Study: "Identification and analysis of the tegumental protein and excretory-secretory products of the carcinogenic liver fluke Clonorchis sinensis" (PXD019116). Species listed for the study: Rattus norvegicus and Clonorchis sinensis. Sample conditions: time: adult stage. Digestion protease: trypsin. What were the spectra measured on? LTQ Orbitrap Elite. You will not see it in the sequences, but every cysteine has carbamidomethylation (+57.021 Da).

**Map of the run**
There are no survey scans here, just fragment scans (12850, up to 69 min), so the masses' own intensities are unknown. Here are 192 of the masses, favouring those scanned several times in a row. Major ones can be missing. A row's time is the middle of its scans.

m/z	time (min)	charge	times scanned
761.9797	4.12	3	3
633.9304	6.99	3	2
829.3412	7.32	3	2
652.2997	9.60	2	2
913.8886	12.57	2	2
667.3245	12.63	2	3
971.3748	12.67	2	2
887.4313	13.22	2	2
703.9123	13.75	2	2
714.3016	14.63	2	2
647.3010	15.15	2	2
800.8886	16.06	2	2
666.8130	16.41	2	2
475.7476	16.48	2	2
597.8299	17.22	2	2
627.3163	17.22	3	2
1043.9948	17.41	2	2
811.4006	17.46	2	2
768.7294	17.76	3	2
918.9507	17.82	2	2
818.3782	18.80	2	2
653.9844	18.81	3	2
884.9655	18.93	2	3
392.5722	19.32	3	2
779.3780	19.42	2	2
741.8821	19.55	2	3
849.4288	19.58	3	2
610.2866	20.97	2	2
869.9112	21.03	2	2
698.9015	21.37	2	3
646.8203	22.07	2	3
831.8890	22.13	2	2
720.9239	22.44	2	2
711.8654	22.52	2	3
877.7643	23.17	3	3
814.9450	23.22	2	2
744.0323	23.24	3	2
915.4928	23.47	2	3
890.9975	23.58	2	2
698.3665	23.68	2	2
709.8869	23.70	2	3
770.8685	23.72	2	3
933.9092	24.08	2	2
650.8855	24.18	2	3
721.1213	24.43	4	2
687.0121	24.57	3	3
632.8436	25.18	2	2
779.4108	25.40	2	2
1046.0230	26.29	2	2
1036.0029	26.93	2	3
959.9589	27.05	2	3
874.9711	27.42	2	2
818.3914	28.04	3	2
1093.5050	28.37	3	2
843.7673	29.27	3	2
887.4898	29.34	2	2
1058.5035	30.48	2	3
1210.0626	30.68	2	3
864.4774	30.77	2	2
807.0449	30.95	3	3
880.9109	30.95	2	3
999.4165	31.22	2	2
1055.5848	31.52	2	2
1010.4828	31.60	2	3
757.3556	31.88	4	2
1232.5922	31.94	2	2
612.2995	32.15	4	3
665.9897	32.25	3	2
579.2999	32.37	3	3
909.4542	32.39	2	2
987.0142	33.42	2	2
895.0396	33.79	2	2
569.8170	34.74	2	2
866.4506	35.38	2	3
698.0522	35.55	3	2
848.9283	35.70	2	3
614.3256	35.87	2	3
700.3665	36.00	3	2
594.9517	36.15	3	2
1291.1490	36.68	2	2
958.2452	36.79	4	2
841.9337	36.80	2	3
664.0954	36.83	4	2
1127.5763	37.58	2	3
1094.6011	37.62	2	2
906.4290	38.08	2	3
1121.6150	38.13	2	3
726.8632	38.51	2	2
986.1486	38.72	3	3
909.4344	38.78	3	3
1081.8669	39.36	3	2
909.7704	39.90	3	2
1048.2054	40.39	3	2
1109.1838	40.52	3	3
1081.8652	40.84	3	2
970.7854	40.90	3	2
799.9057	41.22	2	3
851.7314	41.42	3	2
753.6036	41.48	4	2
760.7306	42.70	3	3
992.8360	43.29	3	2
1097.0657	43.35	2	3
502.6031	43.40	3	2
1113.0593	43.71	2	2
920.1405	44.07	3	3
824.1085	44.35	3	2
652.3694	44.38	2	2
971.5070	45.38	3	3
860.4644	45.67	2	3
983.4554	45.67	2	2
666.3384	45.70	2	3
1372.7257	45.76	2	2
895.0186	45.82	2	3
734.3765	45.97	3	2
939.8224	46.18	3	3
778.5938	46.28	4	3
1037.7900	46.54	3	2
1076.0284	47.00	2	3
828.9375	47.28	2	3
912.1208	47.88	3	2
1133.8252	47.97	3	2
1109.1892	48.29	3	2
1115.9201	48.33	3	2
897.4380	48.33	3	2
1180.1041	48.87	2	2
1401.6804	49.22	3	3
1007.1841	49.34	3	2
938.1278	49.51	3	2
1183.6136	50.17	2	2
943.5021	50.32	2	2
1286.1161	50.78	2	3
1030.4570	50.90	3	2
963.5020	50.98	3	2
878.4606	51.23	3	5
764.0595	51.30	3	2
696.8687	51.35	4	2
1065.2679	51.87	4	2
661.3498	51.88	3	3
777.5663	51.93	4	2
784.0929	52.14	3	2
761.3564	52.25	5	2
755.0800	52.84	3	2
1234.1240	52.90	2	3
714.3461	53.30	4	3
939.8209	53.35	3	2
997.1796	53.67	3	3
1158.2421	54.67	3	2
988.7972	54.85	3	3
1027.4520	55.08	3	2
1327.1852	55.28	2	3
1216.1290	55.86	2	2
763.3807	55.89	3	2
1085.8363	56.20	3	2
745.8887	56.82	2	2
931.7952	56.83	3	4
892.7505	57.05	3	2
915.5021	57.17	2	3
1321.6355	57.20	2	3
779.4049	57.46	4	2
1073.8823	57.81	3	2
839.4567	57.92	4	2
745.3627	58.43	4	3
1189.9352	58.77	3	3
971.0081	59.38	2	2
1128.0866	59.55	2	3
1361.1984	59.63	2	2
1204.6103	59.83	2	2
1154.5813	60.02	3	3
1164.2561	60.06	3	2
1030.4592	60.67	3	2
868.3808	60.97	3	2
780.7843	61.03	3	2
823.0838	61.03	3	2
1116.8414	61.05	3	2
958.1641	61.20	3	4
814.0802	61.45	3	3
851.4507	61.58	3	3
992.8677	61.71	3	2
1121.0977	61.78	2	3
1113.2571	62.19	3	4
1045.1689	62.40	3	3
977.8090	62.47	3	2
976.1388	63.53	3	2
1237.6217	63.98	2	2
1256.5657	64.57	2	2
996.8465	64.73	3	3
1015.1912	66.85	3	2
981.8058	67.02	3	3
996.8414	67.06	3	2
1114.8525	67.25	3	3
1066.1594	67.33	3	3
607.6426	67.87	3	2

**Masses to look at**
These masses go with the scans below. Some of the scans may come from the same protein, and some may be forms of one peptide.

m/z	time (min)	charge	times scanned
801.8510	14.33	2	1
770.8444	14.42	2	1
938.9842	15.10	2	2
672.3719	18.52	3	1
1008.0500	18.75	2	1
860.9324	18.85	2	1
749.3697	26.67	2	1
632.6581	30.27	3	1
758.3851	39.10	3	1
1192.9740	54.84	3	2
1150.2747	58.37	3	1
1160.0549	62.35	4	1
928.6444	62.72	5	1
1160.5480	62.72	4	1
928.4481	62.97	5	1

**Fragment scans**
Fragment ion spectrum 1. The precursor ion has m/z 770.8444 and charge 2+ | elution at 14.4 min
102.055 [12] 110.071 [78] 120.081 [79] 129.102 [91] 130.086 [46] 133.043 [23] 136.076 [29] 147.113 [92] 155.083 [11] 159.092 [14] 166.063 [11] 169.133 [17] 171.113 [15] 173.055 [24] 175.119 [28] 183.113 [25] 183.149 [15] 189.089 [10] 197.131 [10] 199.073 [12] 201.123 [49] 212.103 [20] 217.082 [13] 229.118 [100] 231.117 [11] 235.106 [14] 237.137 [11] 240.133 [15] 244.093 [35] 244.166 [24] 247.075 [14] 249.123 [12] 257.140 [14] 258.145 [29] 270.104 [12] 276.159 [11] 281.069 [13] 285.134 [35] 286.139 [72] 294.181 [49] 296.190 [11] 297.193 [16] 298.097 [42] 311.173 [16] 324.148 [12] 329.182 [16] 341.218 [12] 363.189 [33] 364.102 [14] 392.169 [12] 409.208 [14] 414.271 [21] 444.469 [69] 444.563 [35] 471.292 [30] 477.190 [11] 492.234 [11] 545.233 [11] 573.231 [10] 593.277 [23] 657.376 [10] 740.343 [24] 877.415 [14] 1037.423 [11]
Fragment matches: 102.06 = imm E | 110.07 = imm H | 120.08 = imm F | 129.10 = y1-H2O | 130.09 = y1-NH3 | 133.04 = imm C(cam) | 147.11 = y1 | 173.06 = int DG | 189.09 = int ES-CO | 199.07 = int ES-H2O | 201.12 = a2 | 217.08 = int ES | 229.12 = b2 | 244.09 = int DGA | 249.12 = int FT | 257.14 = int HF-CO | 258.15 = a3 | 270.10 = int CH-CO | 276.16 = y2 | 285.13 = int HF | 286.14 = b3 | 298.10 = int CH | 363.19 = y3 | 392.17 = b7-H2O++ | 492.23 = y4 | 593.28 = y5 | 740.34 = y6 | 877.42 = y7 | 1037.42 = y8
Proposed sequence: LDGAFCHFTESEK (firm)

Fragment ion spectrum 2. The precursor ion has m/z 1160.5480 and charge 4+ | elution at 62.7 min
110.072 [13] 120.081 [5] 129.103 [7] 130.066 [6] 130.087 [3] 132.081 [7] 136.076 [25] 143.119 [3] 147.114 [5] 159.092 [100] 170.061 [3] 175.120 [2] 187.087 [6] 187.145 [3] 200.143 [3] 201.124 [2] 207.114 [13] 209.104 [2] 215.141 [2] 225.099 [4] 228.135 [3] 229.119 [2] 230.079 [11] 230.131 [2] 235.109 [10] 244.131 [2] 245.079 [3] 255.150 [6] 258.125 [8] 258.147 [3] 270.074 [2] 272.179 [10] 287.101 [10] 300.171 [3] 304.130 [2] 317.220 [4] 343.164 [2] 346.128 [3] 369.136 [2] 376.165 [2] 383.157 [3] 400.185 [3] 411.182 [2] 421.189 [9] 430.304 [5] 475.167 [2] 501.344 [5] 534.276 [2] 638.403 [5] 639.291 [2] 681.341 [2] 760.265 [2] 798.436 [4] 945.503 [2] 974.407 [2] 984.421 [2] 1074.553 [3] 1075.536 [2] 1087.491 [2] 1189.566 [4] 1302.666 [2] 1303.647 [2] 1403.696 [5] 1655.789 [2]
Fragment matches: 110.07 = imm H | 120.08 = imm F | 129.10 = y1-H2O | 130.09 = y1-NH3 | 136.08 = imm Y | 147.11 = y1 | 159.09 = imm W | 187.15 = int IT-CO | 201.12 = int EV-CO | 207.11 = a2 | 209.10 = int HA | 215.14 = int IT | 225.10 = int SH | 228.14 = int LN | 229.12 = int EV | 230.08 = int ND | 230.13 = int AW-CO | 235.11 = b2 | 244.13 = int DK | 245.08 = int ED | 258.13 = int AW | 272.18 = int WL-CO | 287.10 = int NDG | 300.17 = int WL | 317.22 = y3 | 343.16 = int LND | 346.13 = int TED | 369.14 = int CHA | 400.19 = int LNDG | 411.18 = int SHW | 421.19 = b3 | 430.30 = y4 | 475.17 = int TEDE | 501.34 = y5 | 534.28 = b4 | 638.40 = y6 | 798.44 = y7 | 945.50 = y8 | 1074.55 = y9 | 1189.57 = y10 | 1302.67 = y11 | 1403.70 = y12
Proposed sequence: YAWLNDGITEDEVSHWLDKYDLN[Deamidated]GDGNITLDEFCHALGLK selected as M+1 (tentative); alternatively YAWLN[Deamidated]DGITEDEVSHWLDKYDLNGDGNITLDEFCHALGLK selected as M+1 (speculative); alternatively YAWLNDGITEDEVSHWLDKYDLNGDGNITLDEFCHALGLK selected as M+2 (speculative); alternatively YAWLNDGITEDEVSHWLDKYDLNGDGN[Deamidated]ITLDEFCHALGLK selected as M+1 (speculative)

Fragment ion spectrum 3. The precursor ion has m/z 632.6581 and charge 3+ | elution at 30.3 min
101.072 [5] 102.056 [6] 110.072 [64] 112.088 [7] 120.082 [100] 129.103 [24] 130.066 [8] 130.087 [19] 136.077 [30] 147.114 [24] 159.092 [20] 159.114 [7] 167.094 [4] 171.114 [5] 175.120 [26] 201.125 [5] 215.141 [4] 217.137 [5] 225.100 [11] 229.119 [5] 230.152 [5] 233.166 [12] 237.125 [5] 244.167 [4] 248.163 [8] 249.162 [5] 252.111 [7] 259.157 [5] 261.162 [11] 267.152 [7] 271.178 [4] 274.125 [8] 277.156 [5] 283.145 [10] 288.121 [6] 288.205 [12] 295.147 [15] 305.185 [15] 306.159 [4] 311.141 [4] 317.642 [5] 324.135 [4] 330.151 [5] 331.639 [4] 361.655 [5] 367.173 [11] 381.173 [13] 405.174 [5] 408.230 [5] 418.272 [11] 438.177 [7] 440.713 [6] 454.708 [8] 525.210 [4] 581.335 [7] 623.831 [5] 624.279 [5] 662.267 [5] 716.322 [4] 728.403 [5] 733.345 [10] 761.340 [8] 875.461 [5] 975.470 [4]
Fragment matches: no assignments
Proposed sequence: unassigned

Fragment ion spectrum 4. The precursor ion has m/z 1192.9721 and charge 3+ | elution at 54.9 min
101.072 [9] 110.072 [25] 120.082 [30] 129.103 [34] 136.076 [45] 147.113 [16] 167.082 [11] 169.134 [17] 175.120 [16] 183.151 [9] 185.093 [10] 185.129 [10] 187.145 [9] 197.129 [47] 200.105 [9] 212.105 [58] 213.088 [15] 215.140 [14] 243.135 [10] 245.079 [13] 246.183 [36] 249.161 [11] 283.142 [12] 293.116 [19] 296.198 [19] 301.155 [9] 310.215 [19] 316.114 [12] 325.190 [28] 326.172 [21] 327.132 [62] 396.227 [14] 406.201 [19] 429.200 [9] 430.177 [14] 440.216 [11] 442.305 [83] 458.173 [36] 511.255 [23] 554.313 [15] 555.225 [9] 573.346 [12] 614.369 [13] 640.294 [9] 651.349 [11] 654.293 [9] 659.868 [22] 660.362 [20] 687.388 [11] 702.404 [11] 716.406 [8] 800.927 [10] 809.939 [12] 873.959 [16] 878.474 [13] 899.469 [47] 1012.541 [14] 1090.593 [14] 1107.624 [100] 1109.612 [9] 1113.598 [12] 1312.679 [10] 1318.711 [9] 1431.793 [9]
Fragment matches: 101.07 = imm Q | 129.10 = y1-H2O | 136.08 = imm Y | 147.11 = y1 | 246.18 = y2 | 296.20 = int PVV | 316.11 = int ADE | 325.19 = int PNL | 326.17 = int PLD | 327.13 = int DPN | 396.23 = int PNLA | 406.20 = int ELY | 429.20 = int LADE | 440.22 = int LDPN | 442.31 = y4 | 458.17 = int PDNM | 511.26 = int PNLAD | 554.31 = b10++ | 555.23 = int PDNMP | 573.35 = y5 | 614.37 = b5 | 640.29 = int PNLADE | 651.35 = b12-NH3++ | 654.29 = int PDNMPV | 659.87 = b12++ | 687.39 = y6 | 716.41 = b13++ | 800.93 = b15-NH3++ | 873.96 = b16++ | 899.47 = y8 | 1012.54 = y9 | 1090.59 = b10-NH3 | 1107.62 = b10 | 1113.60 = y10 | 1312.68 = y12 | 1318.71 = b12 | 1431.79 = b13
Proposed sequence: KTVERPAPLDPNLADELYELAQTLPDNMPVVK (good)

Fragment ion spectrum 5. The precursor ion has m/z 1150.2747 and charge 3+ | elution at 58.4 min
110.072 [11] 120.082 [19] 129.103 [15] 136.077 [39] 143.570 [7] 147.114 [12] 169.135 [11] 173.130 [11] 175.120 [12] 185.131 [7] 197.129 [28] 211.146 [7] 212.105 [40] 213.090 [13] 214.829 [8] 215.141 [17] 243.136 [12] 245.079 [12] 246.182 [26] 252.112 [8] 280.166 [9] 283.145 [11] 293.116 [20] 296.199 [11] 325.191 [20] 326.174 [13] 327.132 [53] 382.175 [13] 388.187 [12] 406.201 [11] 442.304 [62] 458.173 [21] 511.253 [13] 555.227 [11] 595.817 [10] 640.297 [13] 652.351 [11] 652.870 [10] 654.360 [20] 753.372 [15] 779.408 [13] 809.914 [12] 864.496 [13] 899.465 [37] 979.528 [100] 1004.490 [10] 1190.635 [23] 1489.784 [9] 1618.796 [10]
Relative to scan 4, the neutral mass is about 128.09 Da lighter. Recurring here: scan 4's y1, y2, y4 and y8. Shifted by that mass, divided by the ion's charge: that scan's b10 to 979.53 (b9 here), b12 to 1190.64 (b11 here), b12++ to 595.82 (b11++ here), b13++ to 652.35 (b12++ here), b16++ to 809.91 (b15++ here).
Fragment matches: 129.10 = y1-H2O | 136.08 = imm Y | 147.11 = y1 | 169.14 = int PV-CO | 173.13 = y3++ | 185.13 = int LA | 197.13 = int PV | 211.15 = int PL | 212.11 = int PN | 213.09 = int DP | 215.14 = int TL | 243.14 = int EL | 245.08 = int DE | 246.18 = y2 | 293.12 = int YE | 296.20 = int PVV | 325.19 = int PNL | 326.17 = int PLD | 327.13 = int DPN | 388.19 = int ELY-H2O | 406.20 = int ELY | 442.30 = y4 | 458.17 = int PDNM | 511.25 = int PNLAD | 555.23 = int PDNMP | 595.82 = b11++ | 640.30 = int PNLADE | 652.35 = b12++ | 654.36 = b6 | 809.91 = b15++ | 864.50 = b8 | 899.47 = y8 | 979.53 = b9 | 1190.64 = b11 | 1489.78 = b14 | 1618.80 = b15
Proposed sequence: TVERPAPLDPNLADELYELAQTLPDNMPVVK (good)

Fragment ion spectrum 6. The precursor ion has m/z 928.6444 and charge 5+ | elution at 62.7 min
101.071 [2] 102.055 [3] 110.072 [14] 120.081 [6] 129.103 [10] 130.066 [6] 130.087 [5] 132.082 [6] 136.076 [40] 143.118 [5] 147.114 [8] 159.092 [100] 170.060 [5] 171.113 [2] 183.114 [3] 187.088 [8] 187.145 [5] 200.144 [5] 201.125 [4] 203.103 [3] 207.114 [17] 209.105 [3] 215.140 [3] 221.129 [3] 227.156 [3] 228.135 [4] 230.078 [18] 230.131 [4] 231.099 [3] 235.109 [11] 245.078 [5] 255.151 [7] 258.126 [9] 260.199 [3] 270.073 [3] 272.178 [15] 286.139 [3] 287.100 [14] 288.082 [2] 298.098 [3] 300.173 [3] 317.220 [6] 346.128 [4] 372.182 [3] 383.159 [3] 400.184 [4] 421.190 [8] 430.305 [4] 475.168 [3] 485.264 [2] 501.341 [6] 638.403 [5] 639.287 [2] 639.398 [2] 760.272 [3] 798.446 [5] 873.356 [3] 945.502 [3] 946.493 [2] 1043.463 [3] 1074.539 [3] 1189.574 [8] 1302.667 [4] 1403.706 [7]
Fragment matches: 102.06 = imm E | 110.07 = imm H | 120.08 = imm F | 129.10 = y1-H2O | 130.09 = y1-NH3 | 136.08 = imm Y | 143.12 = int GI-CO | 147.11 = y1 | 159.09 = imm W | 171.11 = int GI | 187.15 = int IT-CO | 203.10 = int TE-CO | 207.11 = a2 | 209.11 = int HA | 215.14 = int IT | 228.14 = int LN | 230.08 = int ND | 230.13 = int AW-CO | 231.10 = int TE | 235.11 = b2 | 245.08 = int ED | 258.13 = int AW | 260.20 = y2 | 272.18 = int WL-CO | 286.14 = int DGI | 287.10 = int NDG | 288.08 = int N[Deamidated]GD | 298.10 = int CH | 300.17 = int WL | 317.22 = y3 | 346.13 = int TED | 400.18 = int LNDG | 421.19 = b3 | 430.31 = y4 | 475.17 = int TEDE | 501.34 = y5 | 638.40 = y6 | 945.50 = y8 | 1074.54 = y9 | 1189.57 = y10 | 1302.67 = y11 | 1403.71 = y12
Proposed sequence: YAWLNDGITEDEVSHWLDKYDLN[Deamidated]GDGNITLDEFCHALGLK selected as M+1 (tentative); alternatively YAWLNDGITEDEVSHWLDKYDLNGDGNITLDEFCHALGLK selected as M+2 (speculative); alternatively YAWLN[Deamidated]DGITEDEVSHWLDKYDLNGDGNITLDEFCHALGLK selected as M+1 (speculative); alternatively YAWLNDGITEDEVSHWLDKYDLNGDGN[Deamidated]ITLDEFCHALGLK selected as M+1 (speculative)

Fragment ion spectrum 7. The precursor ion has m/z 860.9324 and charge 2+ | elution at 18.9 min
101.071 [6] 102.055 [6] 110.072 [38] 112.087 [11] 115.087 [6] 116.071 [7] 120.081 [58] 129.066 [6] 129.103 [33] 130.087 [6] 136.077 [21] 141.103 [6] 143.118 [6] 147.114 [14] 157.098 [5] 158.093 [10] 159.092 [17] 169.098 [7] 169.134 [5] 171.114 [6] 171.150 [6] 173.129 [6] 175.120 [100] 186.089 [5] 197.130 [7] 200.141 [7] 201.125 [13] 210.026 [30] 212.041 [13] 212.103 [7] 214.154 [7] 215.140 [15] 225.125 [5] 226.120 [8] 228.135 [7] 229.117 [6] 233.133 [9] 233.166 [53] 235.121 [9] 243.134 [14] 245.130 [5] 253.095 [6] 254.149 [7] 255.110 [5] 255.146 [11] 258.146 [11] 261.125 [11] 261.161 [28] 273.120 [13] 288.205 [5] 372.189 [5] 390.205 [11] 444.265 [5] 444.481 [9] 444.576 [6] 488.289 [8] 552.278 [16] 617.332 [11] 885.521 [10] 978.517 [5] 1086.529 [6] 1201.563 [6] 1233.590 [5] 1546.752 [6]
Fragment matches: 102.06 = imm E | 112.09 = imm R-NH3 | 120.08 = imm F | 158.09 = y1-NH3 | 175.12 = y1 | 215.14 = int LE-CO | 225.13 = int LE-H2O | 233.17 = a2 | 243.13 = int LE | 261.16 = b2 | 273.12 = y2-NH3 | 372.19 = b3-H2O | 390.21 = b3 | 488.29 = y4 | 552.28 = y9++ | 617.33 = y5 | 1086.53 = b9-H2O | 1201.56 = y10-NH3 | 1233.59 = b10 | 1546.75 = b13
Proposed sequence: FLELDTNRDEVVDR (good)

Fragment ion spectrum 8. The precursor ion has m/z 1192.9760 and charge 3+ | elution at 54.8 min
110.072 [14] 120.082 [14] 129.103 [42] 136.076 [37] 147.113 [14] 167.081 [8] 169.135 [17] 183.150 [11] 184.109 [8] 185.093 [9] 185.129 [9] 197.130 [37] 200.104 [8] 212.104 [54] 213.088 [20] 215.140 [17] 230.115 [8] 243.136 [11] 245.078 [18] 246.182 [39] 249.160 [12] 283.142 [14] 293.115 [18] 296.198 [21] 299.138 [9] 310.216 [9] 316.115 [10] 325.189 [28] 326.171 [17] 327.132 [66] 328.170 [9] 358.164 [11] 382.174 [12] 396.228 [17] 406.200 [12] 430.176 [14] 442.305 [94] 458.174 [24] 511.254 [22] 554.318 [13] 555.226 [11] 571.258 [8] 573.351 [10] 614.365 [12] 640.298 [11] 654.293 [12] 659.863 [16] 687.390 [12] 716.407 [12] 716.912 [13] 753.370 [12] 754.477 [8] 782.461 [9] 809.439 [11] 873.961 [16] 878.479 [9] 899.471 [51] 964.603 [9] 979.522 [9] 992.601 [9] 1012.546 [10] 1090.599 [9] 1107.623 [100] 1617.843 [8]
Same precursor as scan 4 and at about the same time. Shared peaks include that scan's b16++, y1, y2, y4, y5, y6, y8 and y9.
Fragment matches: 129.10 = y1-H2O | 136.08 = imm Y | 147.11 = y1 | 246.18 = y2 | 296.20 = int PVV | 316.12 = int ADE | 325.19 = int PNL | 326.17 = int PLD | 327.13 = int DPN | 328.17 = int MPV | 358.16 = int DEL | 396.23 = int PNLA | 406.20 = int ELY | 442.31 = y4 | 458.17 = int PDNM | 511.25 = int PNLAD | 554.32 = b10++ | 555.23 = int PDNMP | 573.35 = y5 | 614.37 = b5 | 640.30 = int PNLADE | 654.29 = int PDNMPV | 659.86 = b12++ | 687.39 = y6 | 716.41 = b13++ | 716.91 = b13++ isotope | 782.46 = b7 | 809.44 = b15++ | 873.96 = b16++ | 899.47 = y8 | 964.60 = a9 | 992.60 = b9 | 1012.55 = y9 | 1090.60 = b10-NH3 | 1107.62 = b10
Proposed sequence: KTVERPAPLDPNLADELYELAQTLPDNMPVVK (good)

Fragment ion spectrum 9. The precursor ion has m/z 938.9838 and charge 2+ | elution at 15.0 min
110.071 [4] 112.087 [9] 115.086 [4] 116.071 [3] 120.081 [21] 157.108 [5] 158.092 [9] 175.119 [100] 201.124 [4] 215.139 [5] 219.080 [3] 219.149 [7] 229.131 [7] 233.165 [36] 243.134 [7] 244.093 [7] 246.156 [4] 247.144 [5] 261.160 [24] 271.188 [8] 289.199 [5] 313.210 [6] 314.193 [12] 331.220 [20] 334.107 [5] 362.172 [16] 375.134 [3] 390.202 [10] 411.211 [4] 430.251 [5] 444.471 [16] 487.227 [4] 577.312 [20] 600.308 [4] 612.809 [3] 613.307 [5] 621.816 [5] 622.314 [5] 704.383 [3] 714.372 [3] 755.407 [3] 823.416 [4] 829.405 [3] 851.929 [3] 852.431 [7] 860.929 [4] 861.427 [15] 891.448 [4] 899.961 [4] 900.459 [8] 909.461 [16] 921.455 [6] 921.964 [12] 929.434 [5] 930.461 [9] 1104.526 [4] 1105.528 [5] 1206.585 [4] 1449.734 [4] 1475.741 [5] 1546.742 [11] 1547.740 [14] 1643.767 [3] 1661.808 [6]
Against scan 7, this peptide measures about 156.10 Da heavier. Shared peaks include that scan's b2, b3, b13 and y1.
Fragment matches: 112.09 = imm R-NH3 | 120.08 = imm F | 157.11 = y1-H2O | 158.09 = y1-NH3 | 175.12 = y1 | 215.14 = int LE-CO | 233.17 = a2 | 243.13 = int LE | 261.16 = b2 | 313.21 = y2-H2O | 314.19 = y2-NH3 | 331.22 = y2 | 390.20 = b3 | 487.23 = int DTNR | 600.31 = b5-H2O | 621.82 = y10-NH3++ | 622.31 = y10-NH3++ isotope | 851.93 = b14++ | 930.46 = parent-NH3++ | 1104.53 = b9 | 1105.53 = b9 isotope | 1546.74 = b13 | 1547.74 = b13 isotope
Proposed sequence: FLELDTNRDEVVDRR (fair)

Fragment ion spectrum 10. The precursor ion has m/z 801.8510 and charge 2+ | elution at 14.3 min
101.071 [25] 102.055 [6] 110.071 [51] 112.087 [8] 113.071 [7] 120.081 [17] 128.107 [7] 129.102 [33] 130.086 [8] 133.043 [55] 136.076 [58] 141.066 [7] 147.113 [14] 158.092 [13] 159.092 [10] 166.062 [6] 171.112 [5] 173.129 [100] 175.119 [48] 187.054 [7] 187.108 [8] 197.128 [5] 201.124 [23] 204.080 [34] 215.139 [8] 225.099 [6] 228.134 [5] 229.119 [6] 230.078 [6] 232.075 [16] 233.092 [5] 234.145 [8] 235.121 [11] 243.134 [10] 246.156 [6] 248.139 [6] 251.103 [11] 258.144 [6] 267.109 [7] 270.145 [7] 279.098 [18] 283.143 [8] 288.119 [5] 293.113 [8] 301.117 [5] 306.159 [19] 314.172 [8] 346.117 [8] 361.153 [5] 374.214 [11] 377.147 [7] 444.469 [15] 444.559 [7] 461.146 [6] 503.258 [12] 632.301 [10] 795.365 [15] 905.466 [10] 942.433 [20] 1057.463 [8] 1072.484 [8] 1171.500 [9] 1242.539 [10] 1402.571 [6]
Fragment matches: 101.07 = imm Q | 102.06 = imm E | 112.09 = imm R-NH3 | 120.08 = imm F | 133.04 = imm C(cam) | 136.08 = imm Y | 158.09 = y1-NH3 | 173.13 = a2 | 175.12 = y1 | 201.12 = b2 | 204.08 = int CA-CO | 230.08 = int ND | 232.08 = int CA | 246.16 = y2 | 293.11 = int YE | 301.12 = int AND | 346.12 = int CAN | 361.15 = b3 | 374.21 = y3 | 377.15 = int NDF | 461.15 = int CAND | 503.26 = y4 | 632.30 = y5 | 795.37 = y6 | 942.43 = y7 | 1057.46 = y8 | 1171.50 = y9 | 1242.54 = y10 | 1402.57 = y11
Proposed sequence: TVCANDFYEEQAR (firm)

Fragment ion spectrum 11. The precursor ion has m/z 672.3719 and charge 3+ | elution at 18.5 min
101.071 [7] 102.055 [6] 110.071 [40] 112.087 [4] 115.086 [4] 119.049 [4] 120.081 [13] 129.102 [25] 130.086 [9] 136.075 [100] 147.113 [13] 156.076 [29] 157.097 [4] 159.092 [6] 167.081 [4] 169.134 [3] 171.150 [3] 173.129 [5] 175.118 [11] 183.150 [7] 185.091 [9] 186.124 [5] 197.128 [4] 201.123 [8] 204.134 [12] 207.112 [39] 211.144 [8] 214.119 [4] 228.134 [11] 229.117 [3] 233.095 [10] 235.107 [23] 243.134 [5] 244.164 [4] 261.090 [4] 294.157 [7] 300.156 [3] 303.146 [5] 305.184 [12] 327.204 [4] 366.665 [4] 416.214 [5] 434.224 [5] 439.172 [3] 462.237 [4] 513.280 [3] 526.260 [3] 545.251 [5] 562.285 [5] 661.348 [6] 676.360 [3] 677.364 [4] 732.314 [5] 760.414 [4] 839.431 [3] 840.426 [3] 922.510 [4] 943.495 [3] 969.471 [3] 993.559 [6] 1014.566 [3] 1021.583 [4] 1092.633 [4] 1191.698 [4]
Fragment matches: 101.07 = imm Q | 102.06 = imm E | 112.09 = imm R-NH3 | 129.10 = y1-H2O | 130.09 = y1-NH3 | 136.08 = imm Y | 147.11 = y1 | 157.10 = int VG | 169.13 = int PV-CO | 186.12 = y2-H2O | 197.13 = int PV | 201.12 = int LD-CO | 204.13 = y2 | 207.11 = a2 | 214.12 = int GVG | 228.13 = int VQ | 229.12 = int LD | 235.11 = b2 | 300.16 = int ALD | 305.18 = y3 | 327.20 = int VVQ | 416.21 = y4-H2O | 434.22 = y4 | 513.28 = b10-NH3++ | 545.25 = y5-NH3 | 562.29 = y5 | 661.35 = y6 | 760.41 = y7 | 943.50 = b9
Proposed sequence: YAALDRPVGVGGVVVQETGK (good)

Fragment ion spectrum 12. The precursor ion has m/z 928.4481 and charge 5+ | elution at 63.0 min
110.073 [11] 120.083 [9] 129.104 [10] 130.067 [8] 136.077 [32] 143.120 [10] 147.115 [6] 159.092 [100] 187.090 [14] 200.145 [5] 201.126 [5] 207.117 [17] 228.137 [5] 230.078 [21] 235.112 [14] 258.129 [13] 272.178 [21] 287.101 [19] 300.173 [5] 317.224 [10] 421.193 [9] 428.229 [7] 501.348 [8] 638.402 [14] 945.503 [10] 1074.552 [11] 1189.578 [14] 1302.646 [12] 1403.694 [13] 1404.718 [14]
Fragment matches: 110.07 = imm H | 120.08 = imm F | 129.10 = y1-H2O | 136.08 = imm Y | 147.12 = y1 | 159.09 = imm W | 207.12 = a2 | 228.14 = int LN | 230.08 = int ND | 235.11 = b2 | 258.13 = int AW | 272.18 = int WL-CO | 287.10 = int NDG | 300.17 = int WL | 317.22 = y3 | 421.19 = b3 | 501.35 = y5 | 638.40 = y6 | 945.50 = y8 | 1074.55 = y9 | 1189.58 = y10 | 1302.65 = y11 | 1403.69 = y12
Proposed sequence: YAWLNDGITEDEVSHWLDKYDLN[Deamidated]GDGNITLDEFCHALGLK (tentative); alternatively YAWLNDGITEDEVSHWLDKYDLNGDGNITLDEFCHALGLK selected as M+1 (speculative); alternatively YAWLN[Deamidated]DGITEDEVSHWLDKYDLNGDGNITLDEFCHALGLK (speculative); alternatively YAWLNDGITEDEVSHWLDKYDLNGDGN[Deamidated]ITLDEFCHALGLK (speculative)

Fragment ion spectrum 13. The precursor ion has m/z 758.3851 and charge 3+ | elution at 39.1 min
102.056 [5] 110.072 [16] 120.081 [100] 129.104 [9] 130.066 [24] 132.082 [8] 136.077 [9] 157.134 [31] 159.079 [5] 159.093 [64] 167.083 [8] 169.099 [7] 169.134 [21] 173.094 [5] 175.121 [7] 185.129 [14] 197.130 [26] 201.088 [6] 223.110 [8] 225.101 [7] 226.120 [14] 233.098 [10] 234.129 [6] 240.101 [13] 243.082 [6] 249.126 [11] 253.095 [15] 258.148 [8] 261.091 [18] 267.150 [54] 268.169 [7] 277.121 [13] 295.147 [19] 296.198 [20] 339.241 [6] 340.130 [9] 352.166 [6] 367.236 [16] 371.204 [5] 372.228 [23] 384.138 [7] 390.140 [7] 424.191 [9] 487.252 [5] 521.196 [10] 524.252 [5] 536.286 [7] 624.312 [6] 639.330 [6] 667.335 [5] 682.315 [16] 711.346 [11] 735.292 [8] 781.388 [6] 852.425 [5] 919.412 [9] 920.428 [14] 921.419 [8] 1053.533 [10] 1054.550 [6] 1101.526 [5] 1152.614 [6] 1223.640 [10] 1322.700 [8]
Fragment matches: 102.06 = imm E | 110.07 = imm H | 120.08 = imm F | 129.10 = y1-H2O | 258.15 = y2-NH3 | 267.15 = a2 | 268.17 = int APV | 295.15 = b2 | 296.20 = int PVV | 340.13 = int SHD | 367.24 = int APVV | 372.23 = y3 | 424.19 = b3 | 487.25 = y4 | 624.31 = y5 | 711.35 = y6 | 1053.53 = y10 | 1152.61 = y11 | 1223.64 = y12 | 1322.70 = y13
Proposed sequence: FFEMEAPVVAVGTALSHDPQK (firm)

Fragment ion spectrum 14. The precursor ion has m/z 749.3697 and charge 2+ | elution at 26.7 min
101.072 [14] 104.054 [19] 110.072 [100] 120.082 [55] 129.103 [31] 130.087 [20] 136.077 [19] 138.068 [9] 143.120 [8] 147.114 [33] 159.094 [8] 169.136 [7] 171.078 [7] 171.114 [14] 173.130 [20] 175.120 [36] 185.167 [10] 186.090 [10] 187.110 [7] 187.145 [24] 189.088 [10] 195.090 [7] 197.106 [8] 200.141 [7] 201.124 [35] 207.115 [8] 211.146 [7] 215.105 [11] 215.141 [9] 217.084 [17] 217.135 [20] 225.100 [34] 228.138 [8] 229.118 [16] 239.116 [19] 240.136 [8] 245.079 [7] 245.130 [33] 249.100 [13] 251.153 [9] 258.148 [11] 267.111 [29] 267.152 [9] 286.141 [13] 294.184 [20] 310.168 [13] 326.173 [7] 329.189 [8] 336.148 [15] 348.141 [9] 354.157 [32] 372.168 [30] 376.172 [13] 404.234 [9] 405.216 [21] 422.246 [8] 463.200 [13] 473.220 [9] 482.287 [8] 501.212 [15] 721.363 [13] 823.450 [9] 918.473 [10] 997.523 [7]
Fragment matches: 101.07 = imm Q | 104.05 = imm M | 110.07 = imm H | 120.08 = imm F | 129.10 = y1-H2O | 130.09 = y1-NH3 | 147.11 = y1 | 207.12 = a2 | 294.18 = y2 | 354.16 = b3-H2O | 372.17 = b3 | 376.17 = int PFM | 404.23 = y3-H2O | 405.22 = y3-NH3 | 422.25 = y3 | 463.20 = int PFMS | 473.22 = a4 | 501.21 = b4 | 997.52 = y8
Proposed sequence: FSHEPFMSLQFK (good)

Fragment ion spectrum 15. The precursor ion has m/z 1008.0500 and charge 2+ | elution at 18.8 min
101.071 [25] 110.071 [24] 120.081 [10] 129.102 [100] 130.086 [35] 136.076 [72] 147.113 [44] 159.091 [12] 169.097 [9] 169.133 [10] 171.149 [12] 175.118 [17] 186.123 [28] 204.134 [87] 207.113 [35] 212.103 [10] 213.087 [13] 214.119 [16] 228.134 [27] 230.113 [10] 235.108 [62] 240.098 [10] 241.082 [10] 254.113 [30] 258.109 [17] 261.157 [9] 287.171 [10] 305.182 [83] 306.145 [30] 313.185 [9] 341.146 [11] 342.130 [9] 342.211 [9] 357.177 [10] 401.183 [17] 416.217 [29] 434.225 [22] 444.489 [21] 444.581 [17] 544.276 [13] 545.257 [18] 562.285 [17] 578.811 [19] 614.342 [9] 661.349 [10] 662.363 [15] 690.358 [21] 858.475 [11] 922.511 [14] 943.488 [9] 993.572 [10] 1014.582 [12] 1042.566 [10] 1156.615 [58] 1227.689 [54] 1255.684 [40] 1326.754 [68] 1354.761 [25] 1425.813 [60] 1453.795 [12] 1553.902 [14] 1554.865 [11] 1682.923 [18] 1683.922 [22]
Same neutral mass as scan 11, in a different charge state and at about the same time. The peaks in common include that scan's b2, b9, y1, y2, y3, y4, y5 and y6.
Fragment matches: 101.07 = imm Q | 129.10 = y1-H2O | 130.09 = y1-NH3 | 136.08 = imm Y | 147.11 = y1 | 186.12 = y2-H2O | 204.13 = y2 | 207.11 = a2 | 214.12 = int GVG | 228.13 = int VQ | 230.11 = int QE-CO | 235.11 = b2 | 240.10 = int QE-H2O | 258.11 = int QE | 287.17 = y3-H2O | 305.18 = y3 | 306.15 = b3 | 313.19 = int VGVG | 357.18 = int VQE | 416.22 = y4-H2O | 434.23 = y4 | 544.28 = y5-H2O | 545.26 = y5-NH3 | 562.29 = y5 | 578.81 = b12++ | 661.35 = y6 | 662.36 = a6 | 690.36 = b6 | 943.49 = b9 | 1042.57 = b10 | 1156.62 = b12 | 1227.69 = a13 | 1255.68 = b13 | 1326.75 = a14 | 1354.76 = b14
Proposed sequence: YAALDRPVGVGGVVVQETGK (firm)

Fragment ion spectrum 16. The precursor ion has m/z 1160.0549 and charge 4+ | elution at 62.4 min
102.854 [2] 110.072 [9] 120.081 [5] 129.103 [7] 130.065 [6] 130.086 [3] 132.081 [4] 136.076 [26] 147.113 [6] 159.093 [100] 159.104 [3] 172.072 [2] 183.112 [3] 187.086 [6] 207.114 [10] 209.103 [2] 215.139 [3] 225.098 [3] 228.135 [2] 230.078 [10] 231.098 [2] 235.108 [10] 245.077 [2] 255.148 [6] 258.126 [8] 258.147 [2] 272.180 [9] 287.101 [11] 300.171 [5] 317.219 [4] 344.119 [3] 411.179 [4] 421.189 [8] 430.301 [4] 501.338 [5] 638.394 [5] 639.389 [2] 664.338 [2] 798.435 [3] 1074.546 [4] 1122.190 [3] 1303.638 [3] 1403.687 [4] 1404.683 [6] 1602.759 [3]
Fragment matches: 110.07 = imm H | 120.08 = imm F | 129.10 = y1-H2O | 130.09 = y1-NH3 | 136.08 = imm Y | 147.11 = y1 | 159.09 = imm W | 172.07 = int NG | 207.11 = a2 | 209.10 = int HA | 215.14 = int IT | 225.10 = int SH | 228.14 = int LN | 230.08 = int ND | 231.10 = int TE | 235.11 = b2 | 245.08 = int ED | 258.13 = int AW | 287.10 = int NDG | 300.17 = int WL | 317.22 = y3 | 344.12 = int NGDG | 411.18 = int SHW | 421.19 = b3 | 430.30 = y4 | 501.34 = y5 | 638.39 = y6 | 798.44 = y7 | 1074.55 = y9 | 1403.69 = y12 | 1404.68 = y12 isotope
Proposed sequence: YAWLNDGITEDEVSHWLDKYDLNGDGNITLDEFCHALGLK (good)

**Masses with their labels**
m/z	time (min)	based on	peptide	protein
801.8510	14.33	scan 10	TVCANDFYEEQAR	Uridine phosphorylase (G7YA24)
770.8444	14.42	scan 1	LDGAFCHFTESEK	Uridine phosphorylase (G7YA24)
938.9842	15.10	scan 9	FLELDTNRDEVVDRR (uncertain)	Tegumental calcium-binding EF-hand protein (B2KYF7), if the peptide is right
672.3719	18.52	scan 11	YAALDRPVGVGGVVVQETGK	Ester hydrolase C11orf54 (A0A8T1LY55)
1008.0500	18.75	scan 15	YAALDRPVGVGGVVVQETGK	Ester hydrolase C11orf54 (A0A8T1LY55)
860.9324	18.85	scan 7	FLELDTNRDEVVDR	Tegumental calcium-binding EF-hand protein (B2KYF7)
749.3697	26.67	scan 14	FSHEPFMSLQFK	Tegumental calcium-binding EF-hand protein (B2KYF7)
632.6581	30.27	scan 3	not assigned	-
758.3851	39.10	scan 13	FFEMEAPVVAVGTALSHDPQK	Ester hydrolase C11orf54 (A0A8T1LY55)
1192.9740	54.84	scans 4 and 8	KTVERPAPLDPNLADELYELAQTLPDNMPVVK	Uridine phosphorylase (G7YA24)
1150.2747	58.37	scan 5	TVERPAPLDPNLADELYELAQTLPDNMPVVK	Uridine phosphorylase (G7YA24)
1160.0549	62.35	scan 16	YAWLNDGITEDEVSHWLDKYDLNGDGNITLDEFCHALGLK	Tegumental calcium-binding EF-hand protein (B2KYF7)
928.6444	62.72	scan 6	YAWLNDGITEDEVSHWLDKYDLN[Deamidated]GDGNITLDEFCHALGLK selected as M+1 (uncertain)	Tegumental calcium-binding EF-hand protein (B2KYF7)
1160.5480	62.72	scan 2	YAWLNDGITEDEVSHWLDKYDLN[Deamidated]GDGNITLDEFCHALGLK selected as M+1 (uncertain)	Tegumental calcium-binding EF-hand protein (B2KYF7)
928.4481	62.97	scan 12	YAWLNDGITEDEVSHWLDKYDLN[Deamidated]GDGNITLDEFCHALGLK (uncertain)	Tegumental calcium-binding EF-hand protein (B2KYF7)

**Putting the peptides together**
- Scans 1, 4, 5, 8 and 10: 4 peptides of Uridine phosphorylase (CLF_103625, G7YA24). These scans cover residues 163-194 and 197-222 of its 301 residues.
- Scans 2, 6, 7, 12, 14 and 16: 3 peptides of Tegumental calcium-binding EF-hand protein (B2KYF7). These scans cover residues 23-36, 41-80 and 171-182 of its 202 residues. Scan 9 may belong here too.
- Scans 11, 13 and 15: 2 peptides of Ester hydrolase C11orf54 (CSKR_109783, A0A8T1LY55). These scans cover residues 208-227 and 253-273 of its 493 residues.